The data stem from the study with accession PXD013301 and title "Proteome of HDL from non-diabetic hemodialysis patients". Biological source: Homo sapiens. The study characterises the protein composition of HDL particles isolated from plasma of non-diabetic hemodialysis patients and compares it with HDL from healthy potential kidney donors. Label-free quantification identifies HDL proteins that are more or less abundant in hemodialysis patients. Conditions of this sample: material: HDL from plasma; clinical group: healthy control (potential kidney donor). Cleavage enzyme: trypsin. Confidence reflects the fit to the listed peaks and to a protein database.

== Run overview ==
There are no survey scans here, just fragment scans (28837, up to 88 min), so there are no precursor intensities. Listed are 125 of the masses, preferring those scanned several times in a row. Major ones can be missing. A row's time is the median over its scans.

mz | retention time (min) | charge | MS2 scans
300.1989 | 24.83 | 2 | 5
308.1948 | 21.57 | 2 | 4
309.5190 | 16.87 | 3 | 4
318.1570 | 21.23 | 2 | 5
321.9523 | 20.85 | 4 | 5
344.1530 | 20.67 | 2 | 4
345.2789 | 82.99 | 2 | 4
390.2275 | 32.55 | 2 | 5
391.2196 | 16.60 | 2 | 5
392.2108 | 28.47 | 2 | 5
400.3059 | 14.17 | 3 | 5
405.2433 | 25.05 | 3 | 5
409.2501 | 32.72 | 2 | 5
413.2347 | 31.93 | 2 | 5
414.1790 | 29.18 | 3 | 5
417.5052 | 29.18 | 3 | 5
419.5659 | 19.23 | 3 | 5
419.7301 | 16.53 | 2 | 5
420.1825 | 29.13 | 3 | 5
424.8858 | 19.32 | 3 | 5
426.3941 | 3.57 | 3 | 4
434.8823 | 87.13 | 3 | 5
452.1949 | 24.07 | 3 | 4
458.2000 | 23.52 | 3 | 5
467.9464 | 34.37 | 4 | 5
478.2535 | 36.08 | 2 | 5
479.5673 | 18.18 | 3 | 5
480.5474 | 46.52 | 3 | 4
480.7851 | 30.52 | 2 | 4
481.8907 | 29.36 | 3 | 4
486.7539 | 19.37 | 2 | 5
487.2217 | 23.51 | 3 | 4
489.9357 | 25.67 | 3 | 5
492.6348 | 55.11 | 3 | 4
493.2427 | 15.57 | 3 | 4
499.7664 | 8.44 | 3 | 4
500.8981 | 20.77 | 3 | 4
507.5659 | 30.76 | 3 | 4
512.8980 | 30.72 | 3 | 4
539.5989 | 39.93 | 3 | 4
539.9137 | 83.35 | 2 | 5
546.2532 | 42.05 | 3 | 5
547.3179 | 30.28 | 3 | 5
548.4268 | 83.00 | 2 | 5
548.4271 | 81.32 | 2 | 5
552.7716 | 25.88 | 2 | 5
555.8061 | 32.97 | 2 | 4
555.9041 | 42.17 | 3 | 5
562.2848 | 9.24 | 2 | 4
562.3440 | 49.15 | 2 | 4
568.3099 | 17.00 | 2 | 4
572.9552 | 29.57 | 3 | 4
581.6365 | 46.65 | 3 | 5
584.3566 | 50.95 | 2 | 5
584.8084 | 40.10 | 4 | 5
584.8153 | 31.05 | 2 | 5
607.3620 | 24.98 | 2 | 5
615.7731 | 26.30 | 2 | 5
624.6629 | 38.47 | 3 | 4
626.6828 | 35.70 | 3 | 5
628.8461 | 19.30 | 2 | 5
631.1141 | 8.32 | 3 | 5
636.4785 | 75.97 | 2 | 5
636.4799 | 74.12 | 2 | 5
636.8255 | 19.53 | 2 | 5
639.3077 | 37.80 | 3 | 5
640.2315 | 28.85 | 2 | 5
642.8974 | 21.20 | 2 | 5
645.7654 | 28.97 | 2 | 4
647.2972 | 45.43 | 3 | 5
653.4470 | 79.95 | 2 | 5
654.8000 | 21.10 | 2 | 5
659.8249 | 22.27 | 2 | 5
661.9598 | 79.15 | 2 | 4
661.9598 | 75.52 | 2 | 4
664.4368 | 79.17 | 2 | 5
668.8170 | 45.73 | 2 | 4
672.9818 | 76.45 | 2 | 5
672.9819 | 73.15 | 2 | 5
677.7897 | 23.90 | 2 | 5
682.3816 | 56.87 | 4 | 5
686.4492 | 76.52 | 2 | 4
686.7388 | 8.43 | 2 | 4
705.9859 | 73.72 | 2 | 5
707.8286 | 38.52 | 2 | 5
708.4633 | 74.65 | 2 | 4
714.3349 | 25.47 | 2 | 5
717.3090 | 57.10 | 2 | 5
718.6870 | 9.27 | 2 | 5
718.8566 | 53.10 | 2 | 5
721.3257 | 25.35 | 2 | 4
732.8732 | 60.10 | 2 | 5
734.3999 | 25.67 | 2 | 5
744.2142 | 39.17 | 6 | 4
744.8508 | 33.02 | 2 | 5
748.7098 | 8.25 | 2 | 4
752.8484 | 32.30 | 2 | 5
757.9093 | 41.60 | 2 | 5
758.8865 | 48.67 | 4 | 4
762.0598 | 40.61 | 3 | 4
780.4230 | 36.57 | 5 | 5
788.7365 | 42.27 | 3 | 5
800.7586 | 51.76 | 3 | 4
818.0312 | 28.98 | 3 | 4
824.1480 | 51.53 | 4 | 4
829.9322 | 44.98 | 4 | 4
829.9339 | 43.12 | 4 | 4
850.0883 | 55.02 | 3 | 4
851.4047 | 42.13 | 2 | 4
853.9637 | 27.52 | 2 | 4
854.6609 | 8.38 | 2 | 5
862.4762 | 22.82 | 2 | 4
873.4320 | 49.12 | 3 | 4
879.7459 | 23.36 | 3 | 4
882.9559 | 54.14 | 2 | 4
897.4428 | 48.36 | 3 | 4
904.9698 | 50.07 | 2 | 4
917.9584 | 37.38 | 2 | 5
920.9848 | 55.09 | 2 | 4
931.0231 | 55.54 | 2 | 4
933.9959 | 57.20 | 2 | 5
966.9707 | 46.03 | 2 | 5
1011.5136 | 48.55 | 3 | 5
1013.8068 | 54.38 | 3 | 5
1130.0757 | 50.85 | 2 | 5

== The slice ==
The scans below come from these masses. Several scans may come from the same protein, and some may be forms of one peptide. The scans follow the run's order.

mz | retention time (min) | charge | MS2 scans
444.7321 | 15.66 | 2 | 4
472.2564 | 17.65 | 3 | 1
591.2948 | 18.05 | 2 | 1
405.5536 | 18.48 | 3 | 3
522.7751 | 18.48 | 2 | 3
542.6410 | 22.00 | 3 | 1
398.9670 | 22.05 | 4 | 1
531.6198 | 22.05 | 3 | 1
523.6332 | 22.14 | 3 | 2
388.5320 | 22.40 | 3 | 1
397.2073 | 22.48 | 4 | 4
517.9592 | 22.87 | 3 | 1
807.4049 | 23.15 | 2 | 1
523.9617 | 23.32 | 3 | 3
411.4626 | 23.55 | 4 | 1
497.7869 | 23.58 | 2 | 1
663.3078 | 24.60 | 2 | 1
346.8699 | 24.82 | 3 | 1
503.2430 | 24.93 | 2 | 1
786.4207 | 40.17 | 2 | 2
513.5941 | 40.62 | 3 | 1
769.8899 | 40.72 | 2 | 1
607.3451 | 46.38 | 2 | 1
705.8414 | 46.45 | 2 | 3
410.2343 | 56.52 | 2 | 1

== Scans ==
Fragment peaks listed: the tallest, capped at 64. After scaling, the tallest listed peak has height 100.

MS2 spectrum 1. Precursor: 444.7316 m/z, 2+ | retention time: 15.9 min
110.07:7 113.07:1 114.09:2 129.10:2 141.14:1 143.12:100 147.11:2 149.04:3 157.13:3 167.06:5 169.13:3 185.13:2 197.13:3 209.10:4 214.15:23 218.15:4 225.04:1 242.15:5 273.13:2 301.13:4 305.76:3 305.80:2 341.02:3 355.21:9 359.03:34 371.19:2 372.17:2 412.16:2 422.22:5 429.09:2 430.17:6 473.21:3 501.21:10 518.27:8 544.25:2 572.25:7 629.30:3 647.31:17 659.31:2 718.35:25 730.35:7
Matched peaks: 147.11 -> y1+, 218.15 -> y2+, 355.21 -> y3+, 518.27 -> y4+, 647.31 -> y5+, 718.35 -> y6+, 242.15 -> b2+, 371.19 -> b3+, 129.10 -> y1-H2O+, 629.30 -> y5-H2O+, 143.12 -> a1+, 214.15 -> a2+, 209.10 -> HA internal, 273.13 -> YH-CO internal, 301.13 -> YH internal, 372.17 -> YHA internal, 412.16 -> EYH-H2O internal, 430.17 -> EYH internal, 501.21 -> AEYH internal, 110.07 -> immonium H
Suggested sequence: (+57.02)-LAEYHAK
Confidence: 0.85
Also possible: something else (0.15)
Protein: Apolipoprotein A-I (APOA1, P02647)

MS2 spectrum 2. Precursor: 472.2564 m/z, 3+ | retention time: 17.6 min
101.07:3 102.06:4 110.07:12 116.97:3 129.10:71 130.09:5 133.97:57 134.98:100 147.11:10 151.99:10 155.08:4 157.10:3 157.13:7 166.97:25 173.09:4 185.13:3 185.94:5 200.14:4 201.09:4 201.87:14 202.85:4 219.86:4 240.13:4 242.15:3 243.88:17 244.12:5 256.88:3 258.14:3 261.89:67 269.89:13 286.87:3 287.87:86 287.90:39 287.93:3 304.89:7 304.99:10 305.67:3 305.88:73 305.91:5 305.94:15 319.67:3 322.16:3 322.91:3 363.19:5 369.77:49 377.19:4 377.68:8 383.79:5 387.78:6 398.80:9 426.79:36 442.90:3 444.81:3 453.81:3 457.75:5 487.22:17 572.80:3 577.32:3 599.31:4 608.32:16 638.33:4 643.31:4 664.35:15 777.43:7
Matched peaks: 147.11 -> y1+, 363.19 -> y3+, 577.32 -> y5+, 664.35 -> y6+, 777.43 -> y7+, 457.75 -> y8++, 572.80 -> y10++, 608.32 -> y11++, 200.14 -> b2+, 638.33 -> b6+, 319.67 -> b6++, 129.10 -> y1-H2O+, 130.09 -> y1-NH3+, 258.14 -> y2-H2O+, 173.09 -> y3-H2O++, 599.31 -> y11-H2O++, 102.06 -> immonium E, 110.07 -> immonium H
Suggested sequence: AKATEHLSTLSEK
Confidence: 0.90
Protein: Apolipoprotein A-I (APOA1, P02647)

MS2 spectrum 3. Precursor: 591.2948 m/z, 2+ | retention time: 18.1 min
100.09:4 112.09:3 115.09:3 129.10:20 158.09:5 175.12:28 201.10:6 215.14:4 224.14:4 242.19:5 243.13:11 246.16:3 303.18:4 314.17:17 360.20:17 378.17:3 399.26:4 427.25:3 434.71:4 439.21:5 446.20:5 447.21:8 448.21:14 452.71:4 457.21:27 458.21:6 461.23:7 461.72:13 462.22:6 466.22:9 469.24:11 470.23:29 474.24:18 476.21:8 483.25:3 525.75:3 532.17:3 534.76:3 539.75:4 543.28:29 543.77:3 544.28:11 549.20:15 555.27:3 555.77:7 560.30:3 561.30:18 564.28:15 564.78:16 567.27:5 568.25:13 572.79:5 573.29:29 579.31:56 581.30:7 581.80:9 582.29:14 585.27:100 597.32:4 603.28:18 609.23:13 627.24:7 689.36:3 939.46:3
Matched peaks: 175.12 -> y1+, 246.16 -> y2+, 303.18 -> y3+, 360.20 -> y4+, 474.24 -> y5+, 627.24 -> y6+, 378.17 -> y7++, 434.71 -> y8++, 939.46 -> y9+, 470.23 -> y9++, 534.76 -> y10++, 243.13 -> b2+, 314.17 -> b3+, 427.25 -> b4+, 158.09 -> y1-NH3+, 457.21 -> y5-NH3+, 609.23 -> y6-H2O+, 461.23 -> y9-H2O++, 461.72 -> y9-NH3++, 525.75 -> y10-H2O++, 215.14 -> a2+, 399.26 -> a4+, 582.29 -> prec-H2O++, 466.22 -> ALKE(+23.96) internal, 112.09 -> immonium R-NH3
Suggested sequence: LEALKENGGAR and an aluminium ion in place of three protons (+23.958 Da), position not fixed by the fragments
Confidence: 0.90
Protein: Apolipoprotein A-I (APOA1, P02647)

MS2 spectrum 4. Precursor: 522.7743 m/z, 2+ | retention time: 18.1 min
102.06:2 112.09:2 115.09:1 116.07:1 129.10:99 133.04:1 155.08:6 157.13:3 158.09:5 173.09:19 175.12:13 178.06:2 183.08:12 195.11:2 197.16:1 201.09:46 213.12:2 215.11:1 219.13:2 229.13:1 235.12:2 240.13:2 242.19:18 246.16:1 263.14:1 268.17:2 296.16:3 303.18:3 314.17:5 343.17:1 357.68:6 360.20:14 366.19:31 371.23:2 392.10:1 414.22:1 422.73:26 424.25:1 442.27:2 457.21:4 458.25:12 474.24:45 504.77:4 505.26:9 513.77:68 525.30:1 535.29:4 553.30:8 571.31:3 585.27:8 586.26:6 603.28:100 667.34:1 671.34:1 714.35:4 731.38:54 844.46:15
Against scan 3, this peptide measures about 137.04 Da lighter. The peaks in common include that scan's y1+, y2+, y3+, y4+ and y5+. Moved by the same mass, divided by the ion's charge: scan 3's y8++ to 366.19 (y7++ here).
Matched peaks: 175.12 -> y1+, 246.16 -> y2+, 303.18 -> y3+, 360.20 -> y4+, 474.24 -> y5+, 603.28 -> y6+, 731.38 -> y7+, 366.19 -> y7++, 844.46 -> y8+, 422.73 -> y8++, 458.25 -> y9++, 201.09 -> b2+, 314.17 -> b3+, 442.27 -> b4+, 571.31 -> b5+, 158.09 -> y1-NH3+, 229.13 -> y2-NH3+, 343.17 -> y4-NH3+, 457.21 -> y5-NH3+, 585.27 -> y6-H2O+, 586.26 -> y6-NH3+, 714.35 -> y7-NH3+, 357.68 -> y7-NH3++, 414.22 -> y8-NH3++, 183.08 -> b2-H2O+, 296.16 -> b3-H2O+, 424.25 -> b4-H2O+, 553.30 -> b5-H2O+, 667.34 -> b6-H2O+, 102.06 -> a1+, 173.09 -> a2+, 513.77 -> prec-H2O++, 242.19 -> LK internal, 371.23 -> LKE internal, 112.09 -> immonium R-NH3
Suggested sequence: EALKENGGAR
Confidence: 0.99
Protein: Apolipoprotein A-I (APOA1, P02647)

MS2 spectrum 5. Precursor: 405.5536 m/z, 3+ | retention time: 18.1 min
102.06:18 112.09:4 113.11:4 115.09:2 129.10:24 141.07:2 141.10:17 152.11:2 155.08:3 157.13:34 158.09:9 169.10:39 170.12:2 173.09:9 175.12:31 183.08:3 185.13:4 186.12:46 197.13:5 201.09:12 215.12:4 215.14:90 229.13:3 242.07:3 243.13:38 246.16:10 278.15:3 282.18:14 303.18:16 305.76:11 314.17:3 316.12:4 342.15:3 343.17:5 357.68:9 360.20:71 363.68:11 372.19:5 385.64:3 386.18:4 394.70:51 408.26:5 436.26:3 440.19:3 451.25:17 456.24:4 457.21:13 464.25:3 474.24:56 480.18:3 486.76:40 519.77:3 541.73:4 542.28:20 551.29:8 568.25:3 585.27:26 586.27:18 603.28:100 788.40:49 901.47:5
Compared with scan 3, this peptide measures about 33.06 Da heavier. The peaks in common include that scan's b2+, b3+, y1+, y2+, y3+, y4+ and y5+. Moved by the same mass, divided by the ion's charge: that scan's y7++ to 394.70, y8++ to 451.25, y9++ to 486.76, y10++ to 551.29.
Matched peaks: 175.12 -> y1+, 246.16 -> y2+, 303.18 -> y3+, 360.20 -> y4+, 474.24 -> y5+, 603.28 -> y6+, 788.40 -> y7+, 394.70 -> y7++, 901.47 -> y8+, 451.25 -> y8++, 486.76 -> y9++, 551.29 -> y10++, 243.13 -> b2+, 314.17 -> b3+, 158.09 -> y1-NH3+, 229.13 -> y2-NH3+, 343.17 -> y4-NH3+, 457.21 -> y5-NH3+, 585.27 -> y6-H2O+, 542.28 -> y10-H2O++, 215.14 -> a2+, 157.13 -> AL-CO internal, 173.09 -> EA-CO internal, 183.08 -> EA-H2O internal, 185.13 -> AL internal, 201.09 -> EA internal, 102.06 -> immonium E, 112.09 -> immonium R-NH3
Suggested sequence: LEALK(+57.02)ENGGAR
Confidence: 0.90
Protein: Apolipoprotein A-I (APOA1, P02647)

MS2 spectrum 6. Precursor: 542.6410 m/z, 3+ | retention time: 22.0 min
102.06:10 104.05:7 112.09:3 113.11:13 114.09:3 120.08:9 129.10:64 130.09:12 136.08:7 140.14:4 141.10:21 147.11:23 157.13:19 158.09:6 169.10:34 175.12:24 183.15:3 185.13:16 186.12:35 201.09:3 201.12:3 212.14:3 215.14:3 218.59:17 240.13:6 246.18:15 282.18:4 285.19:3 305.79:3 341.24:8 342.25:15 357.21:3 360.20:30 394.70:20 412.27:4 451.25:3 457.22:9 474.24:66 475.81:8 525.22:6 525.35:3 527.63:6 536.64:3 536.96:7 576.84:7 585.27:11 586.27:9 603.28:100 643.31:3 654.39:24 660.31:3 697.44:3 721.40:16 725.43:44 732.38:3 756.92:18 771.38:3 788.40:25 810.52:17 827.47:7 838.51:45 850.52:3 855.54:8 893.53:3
Compared with scan 5, the neutral mass is about 411.26 Da heavier. Shared peaks include that scan's y1+, y4+, y5+, y6+, y7+, y7++ and y8++. Moved by the same mass, divided by the ion's charge: scan 5's b2+ to 654.39 (b6+ here), b3+ to 725.43 (b7+ here), y10++ to 756.92 (y14++ here).
Matched peaks: 175.12 -> y1+, 360.20 -> y4+, 474.24 -> y5+, 603.28 -> y6+, 788.40 -> y7+, 394.70 -> y7++, 451.25 -> y8++, 721.40 -> y13++, 756.92 -> y14++, 185.13 -> b2+, 412.27 -> b4+, 525.35 -> b5+, 654.39 -> b6+, 725.43 -> b7+, 838.51 -> b8+, 576.84 -> b10++, 158.09 -> y1-NH3+, 457.22 -> y5-NH3+, 585.27 -> y6-H2O+, 586.27 -> y6-NH3+, 771.38 -> y7-NH3+, 157.13 -> a2+, 697.44 -> a7+, 810.52 -> a8+, 536.64 -> prec-H2O+++, 536.96 -> prec-NH3+++, 201.09 -> EA internal, 102.06 -> immonium E, 112.09 -> immonium R-NH3
Suggested sequence: LAARLEALK(+57.02)ENGGAR
Confidence: 0.75
Also possible: something else (0.25)
Protein: Apolipoprotein A-I (APOA1, P02647), if the peptide is right

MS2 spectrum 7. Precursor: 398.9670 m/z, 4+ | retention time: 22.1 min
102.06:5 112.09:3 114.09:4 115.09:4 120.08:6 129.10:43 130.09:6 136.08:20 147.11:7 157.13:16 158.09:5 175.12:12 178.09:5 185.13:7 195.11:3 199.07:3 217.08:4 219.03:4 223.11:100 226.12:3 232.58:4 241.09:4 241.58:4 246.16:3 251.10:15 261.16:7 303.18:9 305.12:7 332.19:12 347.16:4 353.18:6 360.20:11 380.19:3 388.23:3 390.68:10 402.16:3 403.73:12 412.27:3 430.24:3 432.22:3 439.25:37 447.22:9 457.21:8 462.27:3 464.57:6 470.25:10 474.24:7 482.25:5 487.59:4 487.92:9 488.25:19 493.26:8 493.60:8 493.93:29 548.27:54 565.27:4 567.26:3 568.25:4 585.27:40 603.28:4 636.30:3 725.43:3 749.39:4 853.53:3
Compared with scan 3, the neutral mass is about 411.26 Da heavier. Recurring here: that scan's y1+, y2+, y3+, y4+ and y5+.
Matched peaks: 175.12 -> y1+, 246.16 -> y2+, 303.18 -> y3+, 360.20 -> y4+, 474.24 -> y5+, 603.28 -> y6+, 470.25 -> y13+++, 493.93 -> y14+++, 185.13 -> b2+, 412.27 -> b4+, 749.39 -> b7+, 158.09 -> y1-NH3+, 457.21 -> y5-NH3+, 585.27 -> y6-H2O+, 157.13 -> a2+, 102.06 -> immonium E, 112.09 -> immonium R-NH3
Suggested sequence: LAARLEALKENGGAR plus an aluminium ion in place of three protons (+23.958 Da), site not determined
Confidence: 0.90
Protein: Apolipoprotein A-I (APOA1, P02647)

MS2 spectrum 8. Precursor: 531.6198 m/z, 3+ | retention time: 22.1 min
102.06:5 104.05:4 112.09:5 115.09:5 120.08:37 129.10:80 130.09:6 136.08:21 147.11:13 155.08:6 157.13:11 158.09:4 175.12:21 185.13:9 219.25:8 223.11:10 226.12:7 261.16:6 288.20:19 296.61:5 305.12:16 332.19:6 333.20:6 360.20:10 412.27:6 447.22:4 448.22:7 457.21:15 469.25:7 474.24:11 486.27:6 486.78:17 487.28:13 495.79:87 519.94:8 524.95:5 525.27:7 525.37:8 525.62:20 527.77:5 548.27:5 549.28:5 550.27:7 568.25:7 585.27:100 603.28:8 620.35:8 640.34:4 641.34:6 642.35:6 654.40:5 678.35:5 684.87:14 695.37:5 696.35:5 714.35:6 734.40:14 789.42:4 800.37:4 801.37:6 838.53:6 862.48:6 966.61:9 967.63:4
Same neutral mass as scan 7, at another charge and at about the same time. Recurring here: that scan's b2+, b4+, y1+, y4+, y5+ and y6+.
Matched peaks: 175.12 -> y1+, 360.20 -> y4+, 474.24 -> y5+, 603.28 -> y6+, 185.13 -> b2+, 412.27 -> b4+, 678.35 -> b6+, 495.79 -> b9++, 158.09 -> y1-NH3+, 457.21 -> y5-NH3+, 585.27 -> y6-H2O+, 714.35 -> y7-NH3+, 696.35 -> y13-NH3++, 486.78 -> b9-H2O++, 487.28 -> b9-NH3++, 157.13 -> a2+, 525.62 -> prec-H2O+++, 102.06 -> immonium E, 112.09 -> immonium R-NH3
Suggested sequence: LAARLEALKENGGAR + an aluminium ion in place of three protons (+23.958 Da) (site open)
Confidence: 0.90
Protein: Apolipoprotein A-I (APOA1, P02647)

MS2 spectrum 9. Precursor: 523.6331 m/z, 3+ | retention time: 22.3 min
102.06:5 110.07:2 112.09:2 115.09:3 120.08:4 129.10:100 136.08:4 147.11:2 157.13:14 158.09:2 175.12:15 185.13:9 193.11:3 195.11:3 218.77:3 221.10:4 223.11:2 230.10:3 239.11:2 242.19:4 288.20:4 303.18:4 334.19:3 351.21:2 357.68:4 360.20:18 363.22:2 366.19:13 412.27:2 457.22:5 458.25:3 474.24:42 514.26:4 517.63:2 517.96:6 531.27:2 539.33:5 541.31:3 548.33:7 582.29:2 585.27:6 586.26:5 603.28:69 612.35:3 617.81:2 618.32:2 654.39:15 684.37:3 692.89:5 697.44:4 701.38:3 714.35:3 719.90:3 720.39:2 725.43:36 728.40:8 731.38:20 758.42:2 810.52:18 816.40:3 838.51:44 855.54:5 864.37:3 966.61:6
Against scan 8, the neutral mass is about 23.96 Da lighter. Recurring here: that scan's b2+, b4+, y1+, y4+, y5+ and y6+. Moved by the same mass: scan 8's b6+ to 654.39.
Matched peaks: 175.12 -> y1+, 303.18 -> y3+, 360.20 -> y4+, 474.24 -> y5+, 603.28 -> y6+, 731.38 -> y7+, 366.19 -> y7++, 458.25 -> y9++, 692.89 -> y13++, 728.40 -> y14++, 185.13 -> b2+, 412.27 -> b4+, 654.39 -> b6+, 725.43 -> b7+, 363.22 -> b7++, 838.51 -> b8+, 966.61 -> b9+, 548.33 -> b10++, 158.09 -> y1-NH3+, 457.22 -> y5-NH3+, 585.27 -> y6-H2O+, 586.26 -> y6-NH3+, 714.35 -> y7-NH3+, 357.68 -> y7-NH3++, 514.26 -> y10-NH3++, 684.37 -> y13-NH3++, 719.90 -> y14-NH3++, 539.33 -> b10-H2O++, 157.13 -> a2+, 697.44 -> a7+, 810.52 -> a8+, 517.63 -> prec-H2O+++, 517.96 -> prec-NH3+++, 242.19 -> LK internal, 102.06 -> immonium E, 112.09 -> immonium R-NH3
Suggested sequence: LAARLEALKENGGAR
Confidence: 0.99
Protein: Apolipoprotein A-I (APOA1, P02647)

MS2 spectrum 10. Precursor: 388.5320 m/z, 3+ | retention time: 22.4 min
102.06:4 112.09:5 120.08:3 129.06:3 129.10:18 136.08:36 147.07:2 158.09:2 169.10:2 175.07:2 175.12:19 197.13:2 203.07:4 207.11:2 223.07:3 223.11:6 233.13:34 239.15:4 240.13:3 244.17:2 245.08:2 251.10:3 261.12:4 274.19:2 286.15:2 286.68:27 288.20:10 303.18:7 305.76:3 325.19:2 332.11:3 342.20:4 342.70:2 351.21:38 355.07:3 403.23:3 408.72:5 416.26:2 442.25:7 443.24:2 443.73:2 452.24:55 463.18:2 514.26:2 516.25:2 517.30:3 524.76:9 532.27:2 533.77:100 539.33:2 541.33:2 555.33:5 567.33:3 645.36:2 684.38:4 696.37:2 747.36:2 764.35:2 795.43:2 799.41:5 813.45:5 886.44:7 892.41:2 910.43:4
Matched peaks: 175.12 -> y1+, 303.18 -> y2+, 286.68 -> y4++, 351.21 -> y5++, 408.72 -> y6++, 452.24 -> y7++, 533.77 -> y8++, 261.12 -> b2+, 463.18 -> b4+, 158.09 -> y1-NH3+, 286.15 -> y2-NH3+, 442.25 -> y3-NH3+, 555.33 -> y4-NH3+, 684.38 -> y5-NH3+, 342.20 -> y5-H2O++, 799.41 -> y6-NH3+, 886.44 -> y7-NH3+, 443.73 -> y7-NH3++, 524.76 -> y8-H2O++, 233.13 -> a2+, 175.07 -> SD-CO internal, 203.07 -> SD internal, 223.11 -> YS-CO internal, 245.08 -> DE internal, 251.10 -> YS internal, 332.11 -> SDE internal, 514.26 -> DELR internal, 102.06 -> immonium E, 112.09 -> immonium R-NH3, 136.08 -> immonium Y
Suggested sequence: PYSDELRQR
Confidence: 0.99
Protein: Apolipoprotein A-I (APOA1, P02647)

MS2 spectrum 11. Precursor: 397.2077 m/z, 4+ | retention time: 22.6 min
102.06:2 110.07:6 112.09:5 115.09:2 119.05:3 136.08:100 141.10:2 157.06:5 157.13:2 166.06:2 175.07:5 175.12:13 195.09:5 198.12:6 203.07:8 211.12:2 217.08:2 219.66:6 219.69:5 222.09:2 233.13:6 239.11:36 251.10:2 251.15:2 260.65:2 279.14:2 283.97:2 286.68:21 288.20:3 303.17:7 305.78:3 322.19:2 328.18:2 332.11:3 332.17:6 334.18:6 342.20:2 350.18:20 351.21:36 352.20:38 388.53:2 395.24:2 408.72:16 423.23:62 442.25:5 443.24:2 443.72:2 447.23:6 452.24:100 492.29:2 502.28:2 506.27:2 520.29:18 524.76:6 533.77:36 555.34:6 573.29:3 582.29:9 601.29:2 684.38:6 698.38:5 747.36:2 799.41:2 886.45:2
Against scan 10, this peptide measures about 422.23 Da heavier. Shared peaks include scan 10's y1+, y2+, y4++, y5++, y6++, y7++ and y8++.
Matched peaks: 175.12 -> y1+, 303.17 -> y2+, 286.68 -> y4++, 351.21 -> y5++, 408.72 -> y6++, 452.24 -> y7++, 533.77 -> y8++, 582.29 -> y9++, 388.53 -> y9+++, 239.11 -> b2+, 352.20 -> b3+, 423.23 -> b4+, 520.29 -> b5+, 260.65 -> b5++, 442.25 -> y3-NH3+, 555.34 -> y4-NH3+, 684.38 -> y5-NH3+, 342.20 -> y5-H2O++, 799.41 -> y6-NH3+, 443.72 -> y7-NH3++, 524.76 -> y8-H2O++, 573.29 -> y9-H2O++, 334.18 -> b3-H2O+, 502.28 -> b5-H2O+, 211.12 -> a2+, 395.24 -> a4+, 492.29 -> a5+, 175.07 -> SD-CO internal, 203.07 -> SD internal, 251.10 -> YS internal, 251.15 -> HL internal, 322.19 -> HLA internal, 332.11 -> SDE internal, 102.06 -> immonium E, 110.07 -> immonium H, 112.09 -> immonium R-NH3, 136.08 -> immonium Y
Suggested sequence: THLAPYSDELRQR
Confidence: 0.99
Protein: Apolipoprotein A-I (APOA1, P02647)

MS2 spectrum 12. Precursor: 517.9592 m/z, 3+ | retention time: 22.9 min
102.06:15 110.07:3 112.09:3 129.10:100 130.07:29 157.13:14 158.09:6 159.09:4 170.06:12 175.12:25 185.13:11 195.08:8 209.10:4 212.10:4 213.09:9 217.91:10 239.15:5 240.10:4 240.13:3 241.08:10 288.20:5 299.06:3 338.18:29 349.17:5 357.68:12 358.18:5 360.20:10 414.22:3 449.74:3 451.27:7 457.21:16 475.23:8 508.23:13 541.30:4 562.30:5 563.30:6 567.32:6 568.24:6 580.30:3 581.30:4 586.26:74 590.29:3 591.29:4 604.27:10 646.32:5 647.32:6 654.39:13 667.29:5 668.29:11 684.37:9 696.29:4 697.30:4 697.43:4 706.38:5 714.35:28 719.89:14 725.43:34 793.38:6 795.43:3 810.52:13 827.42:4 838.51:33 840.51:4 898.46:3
Compared with scan 9, the neutral mass is about 17.02 Da lighter. Recurring here: scan 9's b2+, b6+, b7+, b8+, y1+ and y4+. Shifted by that mass, divided by the ion's charge: scan 9's y5+ to 457.21, y6+ to 586.26, y7+ to 714.35, y7++ to 357.68, y9++ to 449.74.
Matched peaks: 175.12 -> y1+, 360.20 -> y4+, 457.21 -> y5+, 586.26 -> y6+, 714.35 -> y7+, 357.68 -> y7++, 414.22 -> y8++, 449.74 -> y9++, 684.37 -> y13++, 719.89 -> y14++, 185.13 -> b2+, 654.39 -> b6+, 725.43 -> b7+, 838.51 -> b8+, 158.09 -> y1-NH3+, 568.24 -> y6-H2O+, 349.17 -> y7-NH3++, 157.13 -> a2+, 810.52 -> a8+, 102.06 -> immonium E, 112.09 -> immonium R-NH3
Suggested sequence: LAARLEALKEN(-17.03)GGAR
Confidence: 0.75
Also possible: something else (0.25)
Protein: Apolipoprotein A-I (APOA1, P02647), if the peptide is right

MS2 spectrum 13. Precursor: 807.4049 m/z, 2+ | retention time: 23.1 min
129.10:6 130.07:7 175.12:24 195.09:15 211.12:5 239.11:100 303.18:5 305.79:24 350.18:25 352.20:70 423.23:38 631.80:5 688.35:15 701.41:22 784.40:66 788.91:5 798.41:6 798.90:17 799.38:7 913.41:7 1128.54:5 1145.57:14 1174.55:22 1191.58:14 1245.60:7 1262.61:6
Against scan 11, the neutral mass is about 27.99 Da heavier. Shared peaks include scan 11's b2+, b3+, b4+, y1+ and y2+.
Matched peaks: 175.12 -> y1+, 303.18 -> y2+, 701.41 -> y5+, 1191.58 -> y9+, 1262.61 -> y10+, 631.80 -> y10++, 688.35 -> y11++, 239.11 -> b2+, 352.20 -> b3+, 423.23 -> b4+, 913.41 -> b8+, 1174.55 -> y9-NH3+, 1245.60 -> y10-NH3+, 211.12 -> a2+, 798.41 -> prec-H2O++, 798.90 -> prec-NH3++
Suggested sequence: THLAPYS(+27.99)DELRQR
Confidence: 0.85
Also possible: something else (0.15)
Protein: Apolipoprotein A-I (APOA1, P02647)

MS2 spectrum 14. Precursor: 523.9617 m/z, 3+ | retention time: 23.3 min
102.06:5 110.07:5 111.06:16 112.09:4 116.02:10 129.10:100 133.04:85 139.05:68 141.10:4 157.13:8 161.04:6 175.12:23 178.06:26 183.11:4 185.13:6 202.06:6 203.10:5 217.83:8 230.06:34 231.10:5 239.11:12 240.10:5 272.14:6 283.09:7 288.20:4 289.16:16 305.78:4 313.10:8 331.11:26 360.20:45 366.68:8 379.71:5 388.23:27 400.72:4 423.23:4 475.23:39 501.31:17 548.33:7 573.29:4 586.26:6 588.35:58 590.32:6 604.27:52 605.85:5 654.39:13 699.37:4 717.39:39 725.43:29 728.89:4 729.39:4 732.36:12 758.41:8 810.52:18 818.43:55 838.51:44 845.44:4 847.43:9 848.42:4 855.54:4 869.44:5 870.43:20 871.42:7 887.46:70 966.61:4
Relative to scan 9, this peptide measures about 0.99 Da heavier. Shared peaks include scan 9's b2+, b6+, b7+, b8+, b9+, b10++, y1+ and y4+. Moved by the same mass, divided by the ion's charge: that scan's y5+ to 475.23, y6+ to 604.27, y7+ to 732.36, y7++ to 366.68, y14++ to 728.89.
Matched peaks: 175.12 -> y1+, 360.20 -> y4+, 475.23 -> y5+, 604.27 -> y6+, 732.36 -> y7+, 366.68 -> y7++, 845.44 -> y8+, 423.23 -> y8++, 728.89 -> y14++, 185.13 -> b2+, 654.39 -> b6+, 725.43 -> b7+, 838.51 -> b8+, 966.61 -> b9+, 548.33 -> b10++, 605.85 -> b11++, 586.26 -> y6-H2O+, 157.13 -> a2+, 810.52 -> a8+, 102.06 -> immonium E, 112.09 -> immonium R-NH3, 729.39 -> y14++ iso1
Suggested sequence: LAARLEALKEN(+0.98)GGAR
Confidence: 0.99
Protein: Apolipoprotein A-I (APOA1, P02647)

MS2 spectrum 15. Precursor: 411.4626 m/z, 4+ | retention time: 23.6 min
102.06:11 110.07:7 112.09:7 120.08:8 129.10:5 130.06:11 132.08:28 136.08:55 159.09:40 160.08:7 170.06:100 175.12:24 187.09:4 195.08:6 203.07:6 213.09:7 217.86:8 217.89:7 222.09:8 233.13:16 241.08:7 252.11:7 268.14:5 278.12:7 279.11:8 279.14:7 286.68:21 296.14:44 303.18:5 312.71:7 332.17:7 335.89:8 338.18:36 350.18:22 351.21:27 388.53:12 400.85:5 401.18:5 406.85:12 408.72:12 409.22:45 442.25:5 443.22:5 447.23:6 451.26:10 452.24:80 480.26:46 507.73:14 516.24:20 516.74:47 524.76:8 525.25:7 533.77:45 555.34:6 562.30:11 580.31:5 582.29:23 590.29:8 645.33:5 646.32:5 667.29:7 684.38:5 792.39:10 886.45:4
Matched peaks: 175.12 -> y1+, 303.18 -> y2+, 286.68 -> y4++, 351.21 -> y5++, 408.72 -> y6++, 452.24 -> y7++, 533.77 -> y8++, 582.29 -> y9++, 388.53 -> y9+++, 296.14 -> b2+, 409.22 -> b3+, 480.26 -> b4+, 442.25 -> y3-NH3+, 555.34 -> y4-NH3+, 684.38 -> y5-NH3+, 886.45 -> y7-NH3+, 524.76 -> y8-H2O++, 525.25 -> y8-NH3++, 278.12 -> b2-H2O+, 268.14 -> a2+, 203.07 -> SD internal, 102.06 -> immonium E, 110.07 -> immonium H, 112.09 -> immonium R-NH3, 136.08 -> immonium Y
Suggested sequence: TH(+57.02)LAPYSDELRQR
Confidence: 0.40
Also possible: (+57.02)-THLAPYSDELRQR (0.35); something else (0.25)
Localization is not certain.
Protein: Apolipoprotein A-I (APOA1, P02647), if the peptide is right

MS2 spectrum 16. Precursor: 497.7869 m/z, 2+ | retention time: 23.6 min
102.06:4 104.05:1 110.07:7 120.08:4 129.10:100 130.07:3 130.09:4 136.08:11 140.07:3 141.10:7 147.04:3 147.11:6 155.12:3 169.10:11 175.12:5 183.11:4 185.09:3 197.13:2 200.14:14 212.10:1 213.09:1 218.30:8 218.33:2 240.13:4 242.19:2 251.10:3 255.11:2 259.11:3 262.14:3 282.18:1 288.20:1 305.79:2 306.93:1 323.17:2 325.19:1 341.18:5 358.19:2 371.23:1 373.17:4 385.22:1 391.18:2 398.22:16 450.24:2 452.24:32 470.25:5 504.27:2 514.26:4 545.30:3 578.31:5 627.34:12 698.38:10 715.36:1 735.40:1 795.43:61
Matched peaks: 175.12 -> y1+, 288.20 -> y2+, 385.22 -> y3+, 514.26 -> y4+, 627.34 -> y5+, 698.38 -> y6+, 795.43 -> y7+, 398.22 -> y7++, 200.14 -> b2+, 341.18 -> y6-NH3++, 183.11 -> b2-NH3+, 282.18 -> PAL internal, 102.06 -> immonium E
Suggested sequence: AKPALED(-18.01)LR
Confidence: 0.85
Also possible: AKPALE(-18.01)DLR (0.05)
Localization is not certain.
Protein: Apolipoprotein A-I (APOA1, P02647)

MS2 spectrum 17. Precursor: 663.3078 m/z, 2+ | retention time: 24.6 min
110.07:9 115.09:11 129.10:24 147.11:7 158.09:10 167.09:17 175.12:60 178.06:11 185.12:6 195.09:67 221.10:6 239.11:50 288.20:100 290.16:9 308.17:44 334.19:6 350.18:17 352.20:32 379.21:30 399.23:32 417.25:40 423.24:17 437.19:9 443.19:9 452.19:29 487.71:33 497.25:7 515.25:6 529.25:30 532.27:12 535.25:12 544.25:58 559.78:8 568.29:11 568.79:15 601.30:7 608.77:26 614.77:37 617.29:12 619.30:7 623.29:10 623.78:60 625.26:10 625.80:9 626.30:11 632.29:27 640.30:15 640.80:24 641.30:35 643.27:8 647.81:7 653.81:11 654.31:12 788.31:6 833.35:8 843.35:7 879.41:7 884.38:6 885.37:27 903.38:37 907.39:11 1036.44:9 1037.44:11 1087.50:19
Compared with scan 11, the neutral mass is about 260.20 Da lighter. Recurring here: scan 11's b2+, b3+, b4+ and y1+. Moved by the same mass, divided by the ion's charge: scan 11's y9++ to 452.19 (y7++ here).
Matched peaks: 175.12 -> y1+, 288.20 -> y2+, 417.25 -> y3+, 643.27 -> y5+, 903.38 -> y7+, 452.19 -> y7++, 487.71 -> y8++, 1087.50 -> y9+, 544.25 -> y9++, 239.11 -> b2+, 352.20 -> b3+, 423.24 -> b4+, 158.09 -> y1-NH3+, 399.23 -> y3-H2O+, 788.31 -> y6-H2O+, 885.37 -> y7-H2O+, 443.19 -> y7-H2O++, 535.25 -> y9-H2O++, 221.10 -> b2-H2O+, 334.19 -> b3-H2O+, 654.31 -> prec-H2O++, 110.07 -> immonium H
Suggested sequence: THLAPYSDELR with an aluminium ion in place of three protons (+23.958 Da); the site is not settled
Confidence: 0.90
Protein: Apolipoprotein A-I (APOA1, P02647)

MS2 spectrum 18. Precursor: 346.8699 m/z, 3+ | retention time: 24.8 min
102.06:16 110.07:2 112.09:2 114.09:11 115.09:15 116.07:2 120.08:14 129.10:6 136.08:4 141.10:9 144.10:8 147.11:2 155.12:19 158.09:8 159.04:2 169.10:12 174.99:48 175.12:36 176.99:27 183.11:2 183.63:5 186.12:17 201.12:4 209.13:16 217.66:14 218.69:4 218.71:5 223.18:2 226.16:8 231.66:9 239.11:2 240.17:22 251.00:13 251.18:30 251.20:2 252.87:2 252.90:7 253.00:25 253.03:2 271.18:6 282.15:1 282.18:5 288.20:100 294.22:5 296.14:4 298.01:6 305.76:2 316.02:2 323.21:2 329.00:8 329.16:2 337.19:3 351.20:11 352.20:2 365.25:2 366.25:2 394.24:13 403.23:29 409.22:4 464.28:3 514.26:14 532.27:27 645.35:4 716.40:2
Matched peaks: 175.12 -> y1+, 288.20 -> y2+, 403.23 -> y3+, 532.27 -> y4+, 645.35 -> y5+, 716.40 -> y6+, 226.16 -> b2+, 323.21 -> b3+, 394.24 -> b4+, 158.09 -> y1-NH3+, 271.18 -> y2-NH3+, 514.26 -> y4-H2O+, 209.13 -> b2-NH3+, 366.25 -> a4+, 282.18 -> PAL internal, 102.06 -> immonium E, 112.09 -> immonium R-NH3
Suggested sequence: (+26.02)-AKPALEDLR
Confidence: 0.85
Also possible: something else (0.15)
Protein: Apolipoprotein A-I (APOA1, P02647)

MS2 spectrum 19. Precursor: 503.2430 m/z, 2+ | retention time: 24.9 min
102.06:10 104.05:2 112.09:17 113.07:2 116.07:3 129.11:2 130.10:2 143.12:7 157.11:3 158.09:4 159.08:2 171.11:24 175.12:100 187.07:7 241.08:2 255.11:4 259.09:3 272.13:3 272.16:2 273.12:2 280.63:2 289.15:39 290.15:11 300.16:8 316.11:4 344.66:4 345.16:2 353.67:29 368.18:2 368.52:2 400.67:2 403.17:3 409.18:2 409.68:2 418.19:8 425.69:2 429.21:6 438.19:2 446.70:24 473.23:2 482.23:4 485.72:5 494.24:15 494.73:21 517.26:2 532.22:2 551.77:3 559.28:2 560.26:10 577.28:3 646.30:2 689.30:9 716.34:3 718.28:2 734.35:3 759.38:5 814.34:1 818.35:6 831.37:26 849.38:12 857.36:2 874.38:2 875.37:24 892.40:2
Matched peaks: 175.12 -> y1+, 290.15 -> y2+, 577.28 -> y4+, 289.15 -> y4++, 353.67 -> y5++, 418.19 -> y6++, 892.40 -> y7+, 446.70 -> y7++, 171.11 -> b2+, 300.16 -> b3+, 716.34 -> b6+, 831.37 -> b7+, 157.11 -> y1-H2O+, 158.09 -> y1-NH3+, 272.13 -> y2-H2O+, 273.12 -> y2-NH3+, 559.28 -> y4-H2O+, 560.26 -> y4-NH3+, 280.63 -> y4-NH3++, 689.30 -> y5-NH3+, 344.66 -> y5-H2O++, 345.16 -> y5-NH3++, 818.35 -> y6-NH3+, 409.18 -> y6-H2O++, 409.68 -> y6-NH3++, 874.38 -> y7-H2O+, 875.37 -> y7-NH3+, 438.19 -> y7-NH3++, 814.34 -> b7-NH3+, 143.12 -> a2+, 272.16 -> a3+, 494.24 -> prec-H2O++, 494.73 -> prec-NH3++, 159.08 -> GE-CO internal, 187.07 -> GE internal, 241.08 -> EE-H2O internal, 259.09 -> EE internal, 316.11 -> GEE internal, 403.17 -> MRD internal, 532.22 -> EMRD internal, 102.06 -> immonium E, 104.05 -> immonium M, 112.09 -> immonium R-NH3, 129.11 -> immonium R
Suggested sequence: LGEEMRDR
Confidence: 0.99
Protein: Apolipoprotein A-I (APOA1, P02647)

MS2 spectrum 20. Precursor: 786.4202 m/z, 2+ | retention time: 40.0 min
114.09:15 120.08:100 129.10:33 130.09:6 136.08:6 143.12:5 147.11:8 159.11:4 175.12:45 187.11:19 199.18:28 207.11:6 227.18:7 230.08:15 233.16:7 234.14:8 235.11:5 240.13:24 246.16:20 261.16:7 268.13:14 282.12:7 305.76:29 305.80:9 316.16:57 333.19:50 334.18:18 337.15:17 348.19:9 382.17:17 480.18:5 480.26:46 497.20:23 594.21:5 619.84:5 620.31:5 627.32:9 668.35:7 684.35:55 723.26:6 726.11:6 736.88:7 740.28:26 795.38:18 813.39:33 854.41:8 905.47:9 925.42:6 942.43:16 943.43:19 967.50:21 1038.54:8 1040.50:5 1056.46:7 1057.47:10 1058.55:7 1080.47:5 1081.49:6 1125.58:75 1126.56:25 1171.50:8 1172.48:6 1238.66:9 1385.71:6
Matched peaks: 147.11 -> y1+, 668.35 -> y5+, 854.41 -> y6+, 967.50 -> y7+, 1038.54 -> y8+, 1125.58 -> y9+, 1238.66 -> y10+, 619.84 -> y10++, 1385.71 -> y11+, 736.88 -> y12++, 187.11 -> b2+, 334.18 -> b3+, 129.10 -> y1-H2O+, 130.09 -> y1-NH3+, 316.16 -> b3-H2O+, 159.11 -> a2+, 348.19 -> SFL internal, 120.08 -> immonium F, 136.08 -> immonium Y
Suggested sequence: VSFLSALE(+57.02)EYTKK
Confidence: 0.65
Also possible: VSFLSALEEYTK(+57.02)K (0.05); something else (0.30)
Localization is not certain.
Protein: Apolipoprotein A-I (APOA1, P02647), if the peptide is right

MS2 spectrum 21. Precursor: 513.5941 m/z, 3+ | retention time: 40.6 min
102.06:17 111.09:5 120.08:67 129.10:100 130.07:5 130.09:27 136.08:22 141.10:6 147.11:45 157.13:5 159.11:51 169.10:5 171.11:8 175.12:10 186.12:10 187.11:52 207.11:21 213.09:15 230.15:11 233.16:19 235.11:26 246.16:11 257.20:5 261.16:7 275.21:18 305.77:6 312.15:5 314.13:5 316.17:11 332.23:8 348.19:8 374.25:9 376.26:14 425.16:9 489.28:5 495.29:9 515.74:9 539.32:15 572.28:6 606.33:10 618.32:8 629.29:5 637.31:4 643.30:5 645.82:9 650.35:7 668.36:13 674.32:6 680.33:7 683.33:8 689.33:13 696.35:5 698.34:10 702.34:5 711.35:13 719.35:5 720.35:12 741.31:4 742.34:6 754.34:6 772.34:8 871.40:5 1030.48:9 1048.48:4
Matched peaks: 147.11 -> y1+, 275.21 -> y2+, 376.26 -> y3+, 539.32 -> y4+, 668.36 -> y5+, 720.35 -> y12++, 187.11 -> b2+, 129.10 -> y1-H2O+, 130.09 -> y1-NH3+, 257.20 -> y2-H2O+, 261.16 -> y4-H2O++, 650.35 -> y5-H2O+, 711.35 -> y12-H2O++, 169.10 -> b2-H2O+, 316.17 -> b3-H2O+, 159.11 -> a2+, 207.11 -> SF-CO internal, 230.15 -> TK internal, 235.11 -> SF internal, 348.19 -> SFL internal, 425.16 -> SALE(+23.96) internal, 102.06 -> immonium E, 120.08 -> immonium F, 136.08 -> immonium Y
Suggested sequence: VSFLSALEEYTKK and an aluminium ion in place of three protons (+23.958 Da), position not fixed by the fragments
Confidence: 0.90
Protein: Apolipoprotein A-I (APOA1, P02647)

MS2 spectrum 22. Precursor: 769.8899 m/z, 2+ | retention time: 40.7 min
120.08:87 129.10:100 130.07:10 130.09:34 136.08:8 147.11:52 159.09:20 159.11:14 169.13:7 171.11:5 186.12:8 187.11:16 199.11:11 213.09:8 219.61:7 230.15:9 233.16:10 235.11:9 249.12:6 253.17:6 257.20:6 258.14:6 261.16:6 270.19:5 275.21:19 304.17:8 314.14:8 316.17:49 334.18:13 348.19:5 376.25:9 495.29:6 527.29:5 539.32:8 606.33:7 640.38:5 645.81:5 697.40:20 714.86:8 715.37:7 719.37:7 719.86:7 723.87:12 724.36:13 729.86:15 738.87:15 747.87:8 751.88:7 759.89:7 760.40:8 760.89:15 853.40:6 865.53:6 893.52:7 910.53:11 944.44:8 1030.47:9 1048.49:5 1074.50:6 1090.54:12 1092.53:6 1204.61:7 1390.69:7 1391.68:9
The same neutral mass as scan 21, in a different charge state and at about the same time. Shared peaks include that scan's b2+, y1+, y2+, y3+ and y4+.
Matched peaks: 147.11 -> y1+, 275.21 -> y2+, 376.25 -> y3+, 539.32 -> y4+, 1092.53 -> y9+, 187.11 -> b2+, 334.18 -> b3+, 129.10 -> y1-H2O+, 130.09 -> y1-NH3+, 257.20 -> y2-H2O+, 1074.50 -> y9-H2O+, 316.17 -> b3-H2O+, 853.40 -> b8-H2O+, 159.11 -> a2+, 760.89 -> prec-H2O++, 230.15 -> TK internal, 233.16 -> FL-CO internal, 235.11 -> SF internal, 261.16 -> FL internal, 348.19 -> SFL internal, 120.08 -> immonium F, 136.08 -> immonium Y
Suggested sequence: VSFLSALEEYTKK with an aluminium ion in place of three protons (+23.958 Da) (unlocalised)
Confidence: 0.90
Protein: Apolipoprotein A-I (APOA1, P02647)

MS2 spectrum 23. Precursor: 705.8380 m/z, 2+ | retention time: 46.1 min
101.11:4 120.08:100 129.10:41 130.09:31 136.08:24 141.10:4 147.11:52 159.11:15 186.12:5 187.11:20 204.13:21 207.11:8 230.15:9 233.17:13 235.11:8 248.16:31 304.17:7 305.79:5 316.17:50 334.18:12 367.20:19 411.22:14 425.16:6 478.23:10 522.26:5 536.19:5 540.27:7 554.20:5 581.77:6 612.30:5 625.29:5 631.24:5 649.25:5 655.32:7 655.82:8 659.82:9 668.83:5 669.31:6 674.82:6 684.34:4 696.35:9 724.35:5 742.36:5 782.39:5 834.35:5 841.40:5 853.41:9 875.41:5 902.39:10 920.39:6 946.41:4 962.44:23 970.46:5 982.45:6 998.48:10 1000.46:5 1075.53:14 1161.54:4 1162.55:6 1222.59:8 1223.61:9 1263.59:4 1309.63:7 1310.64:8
Matched peaks: no assignments
Suggested sequence: no confident match

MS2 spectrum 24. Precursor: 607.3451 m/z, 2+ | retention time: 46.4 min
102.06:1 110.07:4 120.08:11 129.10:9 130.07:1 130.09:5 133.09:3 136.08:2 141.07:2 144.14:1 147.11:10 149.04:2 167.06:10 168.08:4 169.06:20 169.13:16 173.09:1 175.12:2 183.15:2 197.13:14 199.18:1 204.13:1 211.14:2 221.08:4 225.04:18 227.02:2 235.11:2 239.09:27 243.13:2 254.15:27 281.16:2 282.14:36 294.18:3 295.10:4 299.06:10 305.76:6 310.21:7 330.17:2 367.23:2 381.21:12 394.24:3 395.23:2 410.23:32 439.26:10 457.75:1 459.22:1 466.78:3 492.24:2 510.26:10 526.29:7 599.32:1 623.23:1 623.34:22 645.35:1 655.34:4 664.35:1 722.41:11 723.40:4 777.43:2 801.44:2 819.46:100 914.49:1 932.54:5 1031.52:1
Matched peaks: 147.11 -> y1+, 294.18 -> y2+, 381.21 -> y3+, 510.26 -> y4+, 623.34 -> y5+, 722.41 -> y6+, 819.46 -> y7+, 410.23 -> y7++, 932.54 -> y8+, 169.06 -> b2+, 282.14 -> b3+, 395.23 -> b4+, 129.10 -> y1-H2O+, 130.09 -> y1-NH3+, 492.24 -> y4-H2O+, 141.07 -> a2+, 254.15 -> a3+, 367.23 -> a4+, 169.13 -> PV-CO internal, 183.15 -> LP-CO internal, 197.13 -> PV internal, 211.14 -> LP internal, 235.11 -> SF internal, 243.13 -> LE internal, 310.21 -> LPV internal, 439.26 -> PVLE internal, 102.06 -> immonium E, 120.08 -> immonium F
Suggested sequence: (-17.03)-QGLLPVLESFK
Confidence: 0.99
Protein: Apolipoprotein A-I (APOA1, P02647)

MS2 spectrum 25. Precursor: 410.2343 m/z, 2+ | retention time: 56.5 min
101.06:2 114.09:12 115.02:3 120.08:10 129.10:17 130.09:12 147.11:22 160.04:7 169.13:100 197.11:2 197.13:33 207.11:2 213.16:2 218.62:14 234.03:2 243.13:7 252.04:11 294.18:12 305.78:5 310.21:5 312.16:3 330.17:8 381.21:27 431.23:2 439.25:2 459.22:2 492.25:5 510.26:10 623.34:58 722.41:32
Against scan 24, this peptide measures about 394.22 Da lighter. The peaks in common include scan 24's y1+, y2+, y3+, y4+, y5+ and y6+.
Matched peaks: 147.11 -> y1+, 294.18 -> y2+, 381.21 -> y3+, 510.26 -> y4+, 623.34 -> y5+, 722.41 -> y6+, 197.13 -> b2+, 310.21 -> b3+, 439.25 -> b4+, 129.10 -> y1-H2O+, 130.09 -> y1-NH3+, 492.25 -> y4-H2O+, 169.13 -> a2+, 213.16 -> VL internal, 243.13 -> LE internal, 312.16 -> LES-H2O internal, 330.17 -> LES internal, 120.08 -> immonium F
Suggested sequence: PVLESFK
Confidence: 0.99
Protein: Apolipoprotein A-I (APOA1, P02647)

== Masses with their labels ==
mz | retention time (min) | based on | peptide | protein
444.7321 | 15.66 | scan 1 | (+57.02)-LAEYHAK | APOA1
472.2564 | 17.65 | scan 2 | AKATEHLSTLSEK | APOA1
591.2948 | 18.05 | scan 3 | LEALKENGGAR + an aluminium ion in place of three protons (+23.958 Da) (site open) | APOA1
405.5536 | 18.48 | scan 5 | LEALK(+57.02)ENGGAR | APOA1
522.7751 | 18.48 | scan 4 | EALKENGGAR | APOA1
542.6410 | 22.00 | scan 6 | LAARLEALK(+57.02)ENGGAR (uncertain) | APOA1, if the peptide is right
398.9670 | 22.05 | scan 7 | LAARLEALKENGGAR, carrying an aluminium ion in place of three protons (+23.958 Da) at an undetermined site | APOA1
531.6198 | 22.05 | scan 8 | LAARLEALKENGGAR + an aluminium ion in place of three protons (+23.958 Da) (site open) | APOA1
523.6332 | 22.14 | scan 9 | LAARLEALKENGGAR | APOA1
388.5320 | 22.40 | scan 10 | PYSDELRQR | APOA1
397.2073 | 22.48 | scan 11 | THLAPYSDELRQR | APOA1
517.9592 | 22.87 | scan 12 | LAARLEALKEN(-17.03)GGAR (uncertain) | APOA1, if the peptide is right
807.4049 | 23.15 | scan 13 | THLAPYS(+27.99)DELRQR | APOA1
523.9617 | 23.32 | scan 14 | LAARLEALKEN(+0.98)GGAR | APOA1
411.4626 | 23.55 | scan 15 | TH(+57.02)LAPYSDELRQR (only a guess) | APOA1, if the peptide is right
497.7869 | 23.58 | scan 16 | AKPALED(-18.01)LR (site uncertain) | APOA1
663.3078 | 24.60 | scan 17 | THLAPYSDELR + an aluminium ion in place of three protons (+23.958 Da) (site open) | APOA1
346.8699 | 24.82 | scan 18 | (+26.02)-AKPALEDLR | APOA1
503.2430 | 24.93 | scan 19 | LGEEMRDR | APOA1
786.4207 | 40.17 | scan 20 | VSFLSALE(+57.02)EYTKK (uncertain) | APOA1, if the peptide is right
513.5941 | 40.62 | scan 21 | VSFLSALEEYTKK plus an aluminium ion in place of three protons (+23.958 Da), site not determined | APOA1
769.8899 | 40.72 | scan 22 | VSFLSALEEYTKK with an aluminium ion in place of three protons (+23.958 Da) (unlocalised) | APOA1
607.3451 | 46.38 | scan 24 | (-17.03)-QGLLPVLESFK | APOA1
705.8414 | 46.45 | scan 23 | not assigned | -
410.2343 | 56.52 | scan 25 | PVLESFK | APOA1

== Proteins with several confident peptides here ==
- Scans 1, 2, 3, 4, 5, 7, 8, 9, 10, 11, 13, 14, 16, 17, 18, 19, 21, 22, 24 and 25: 13 peptides of Apolipoprotein A-I (APOA1, P02647). These scans cover residues 168-175 and 185-263 of its 267 residues. Scans 6, 12, 15 and 20 may belong here too.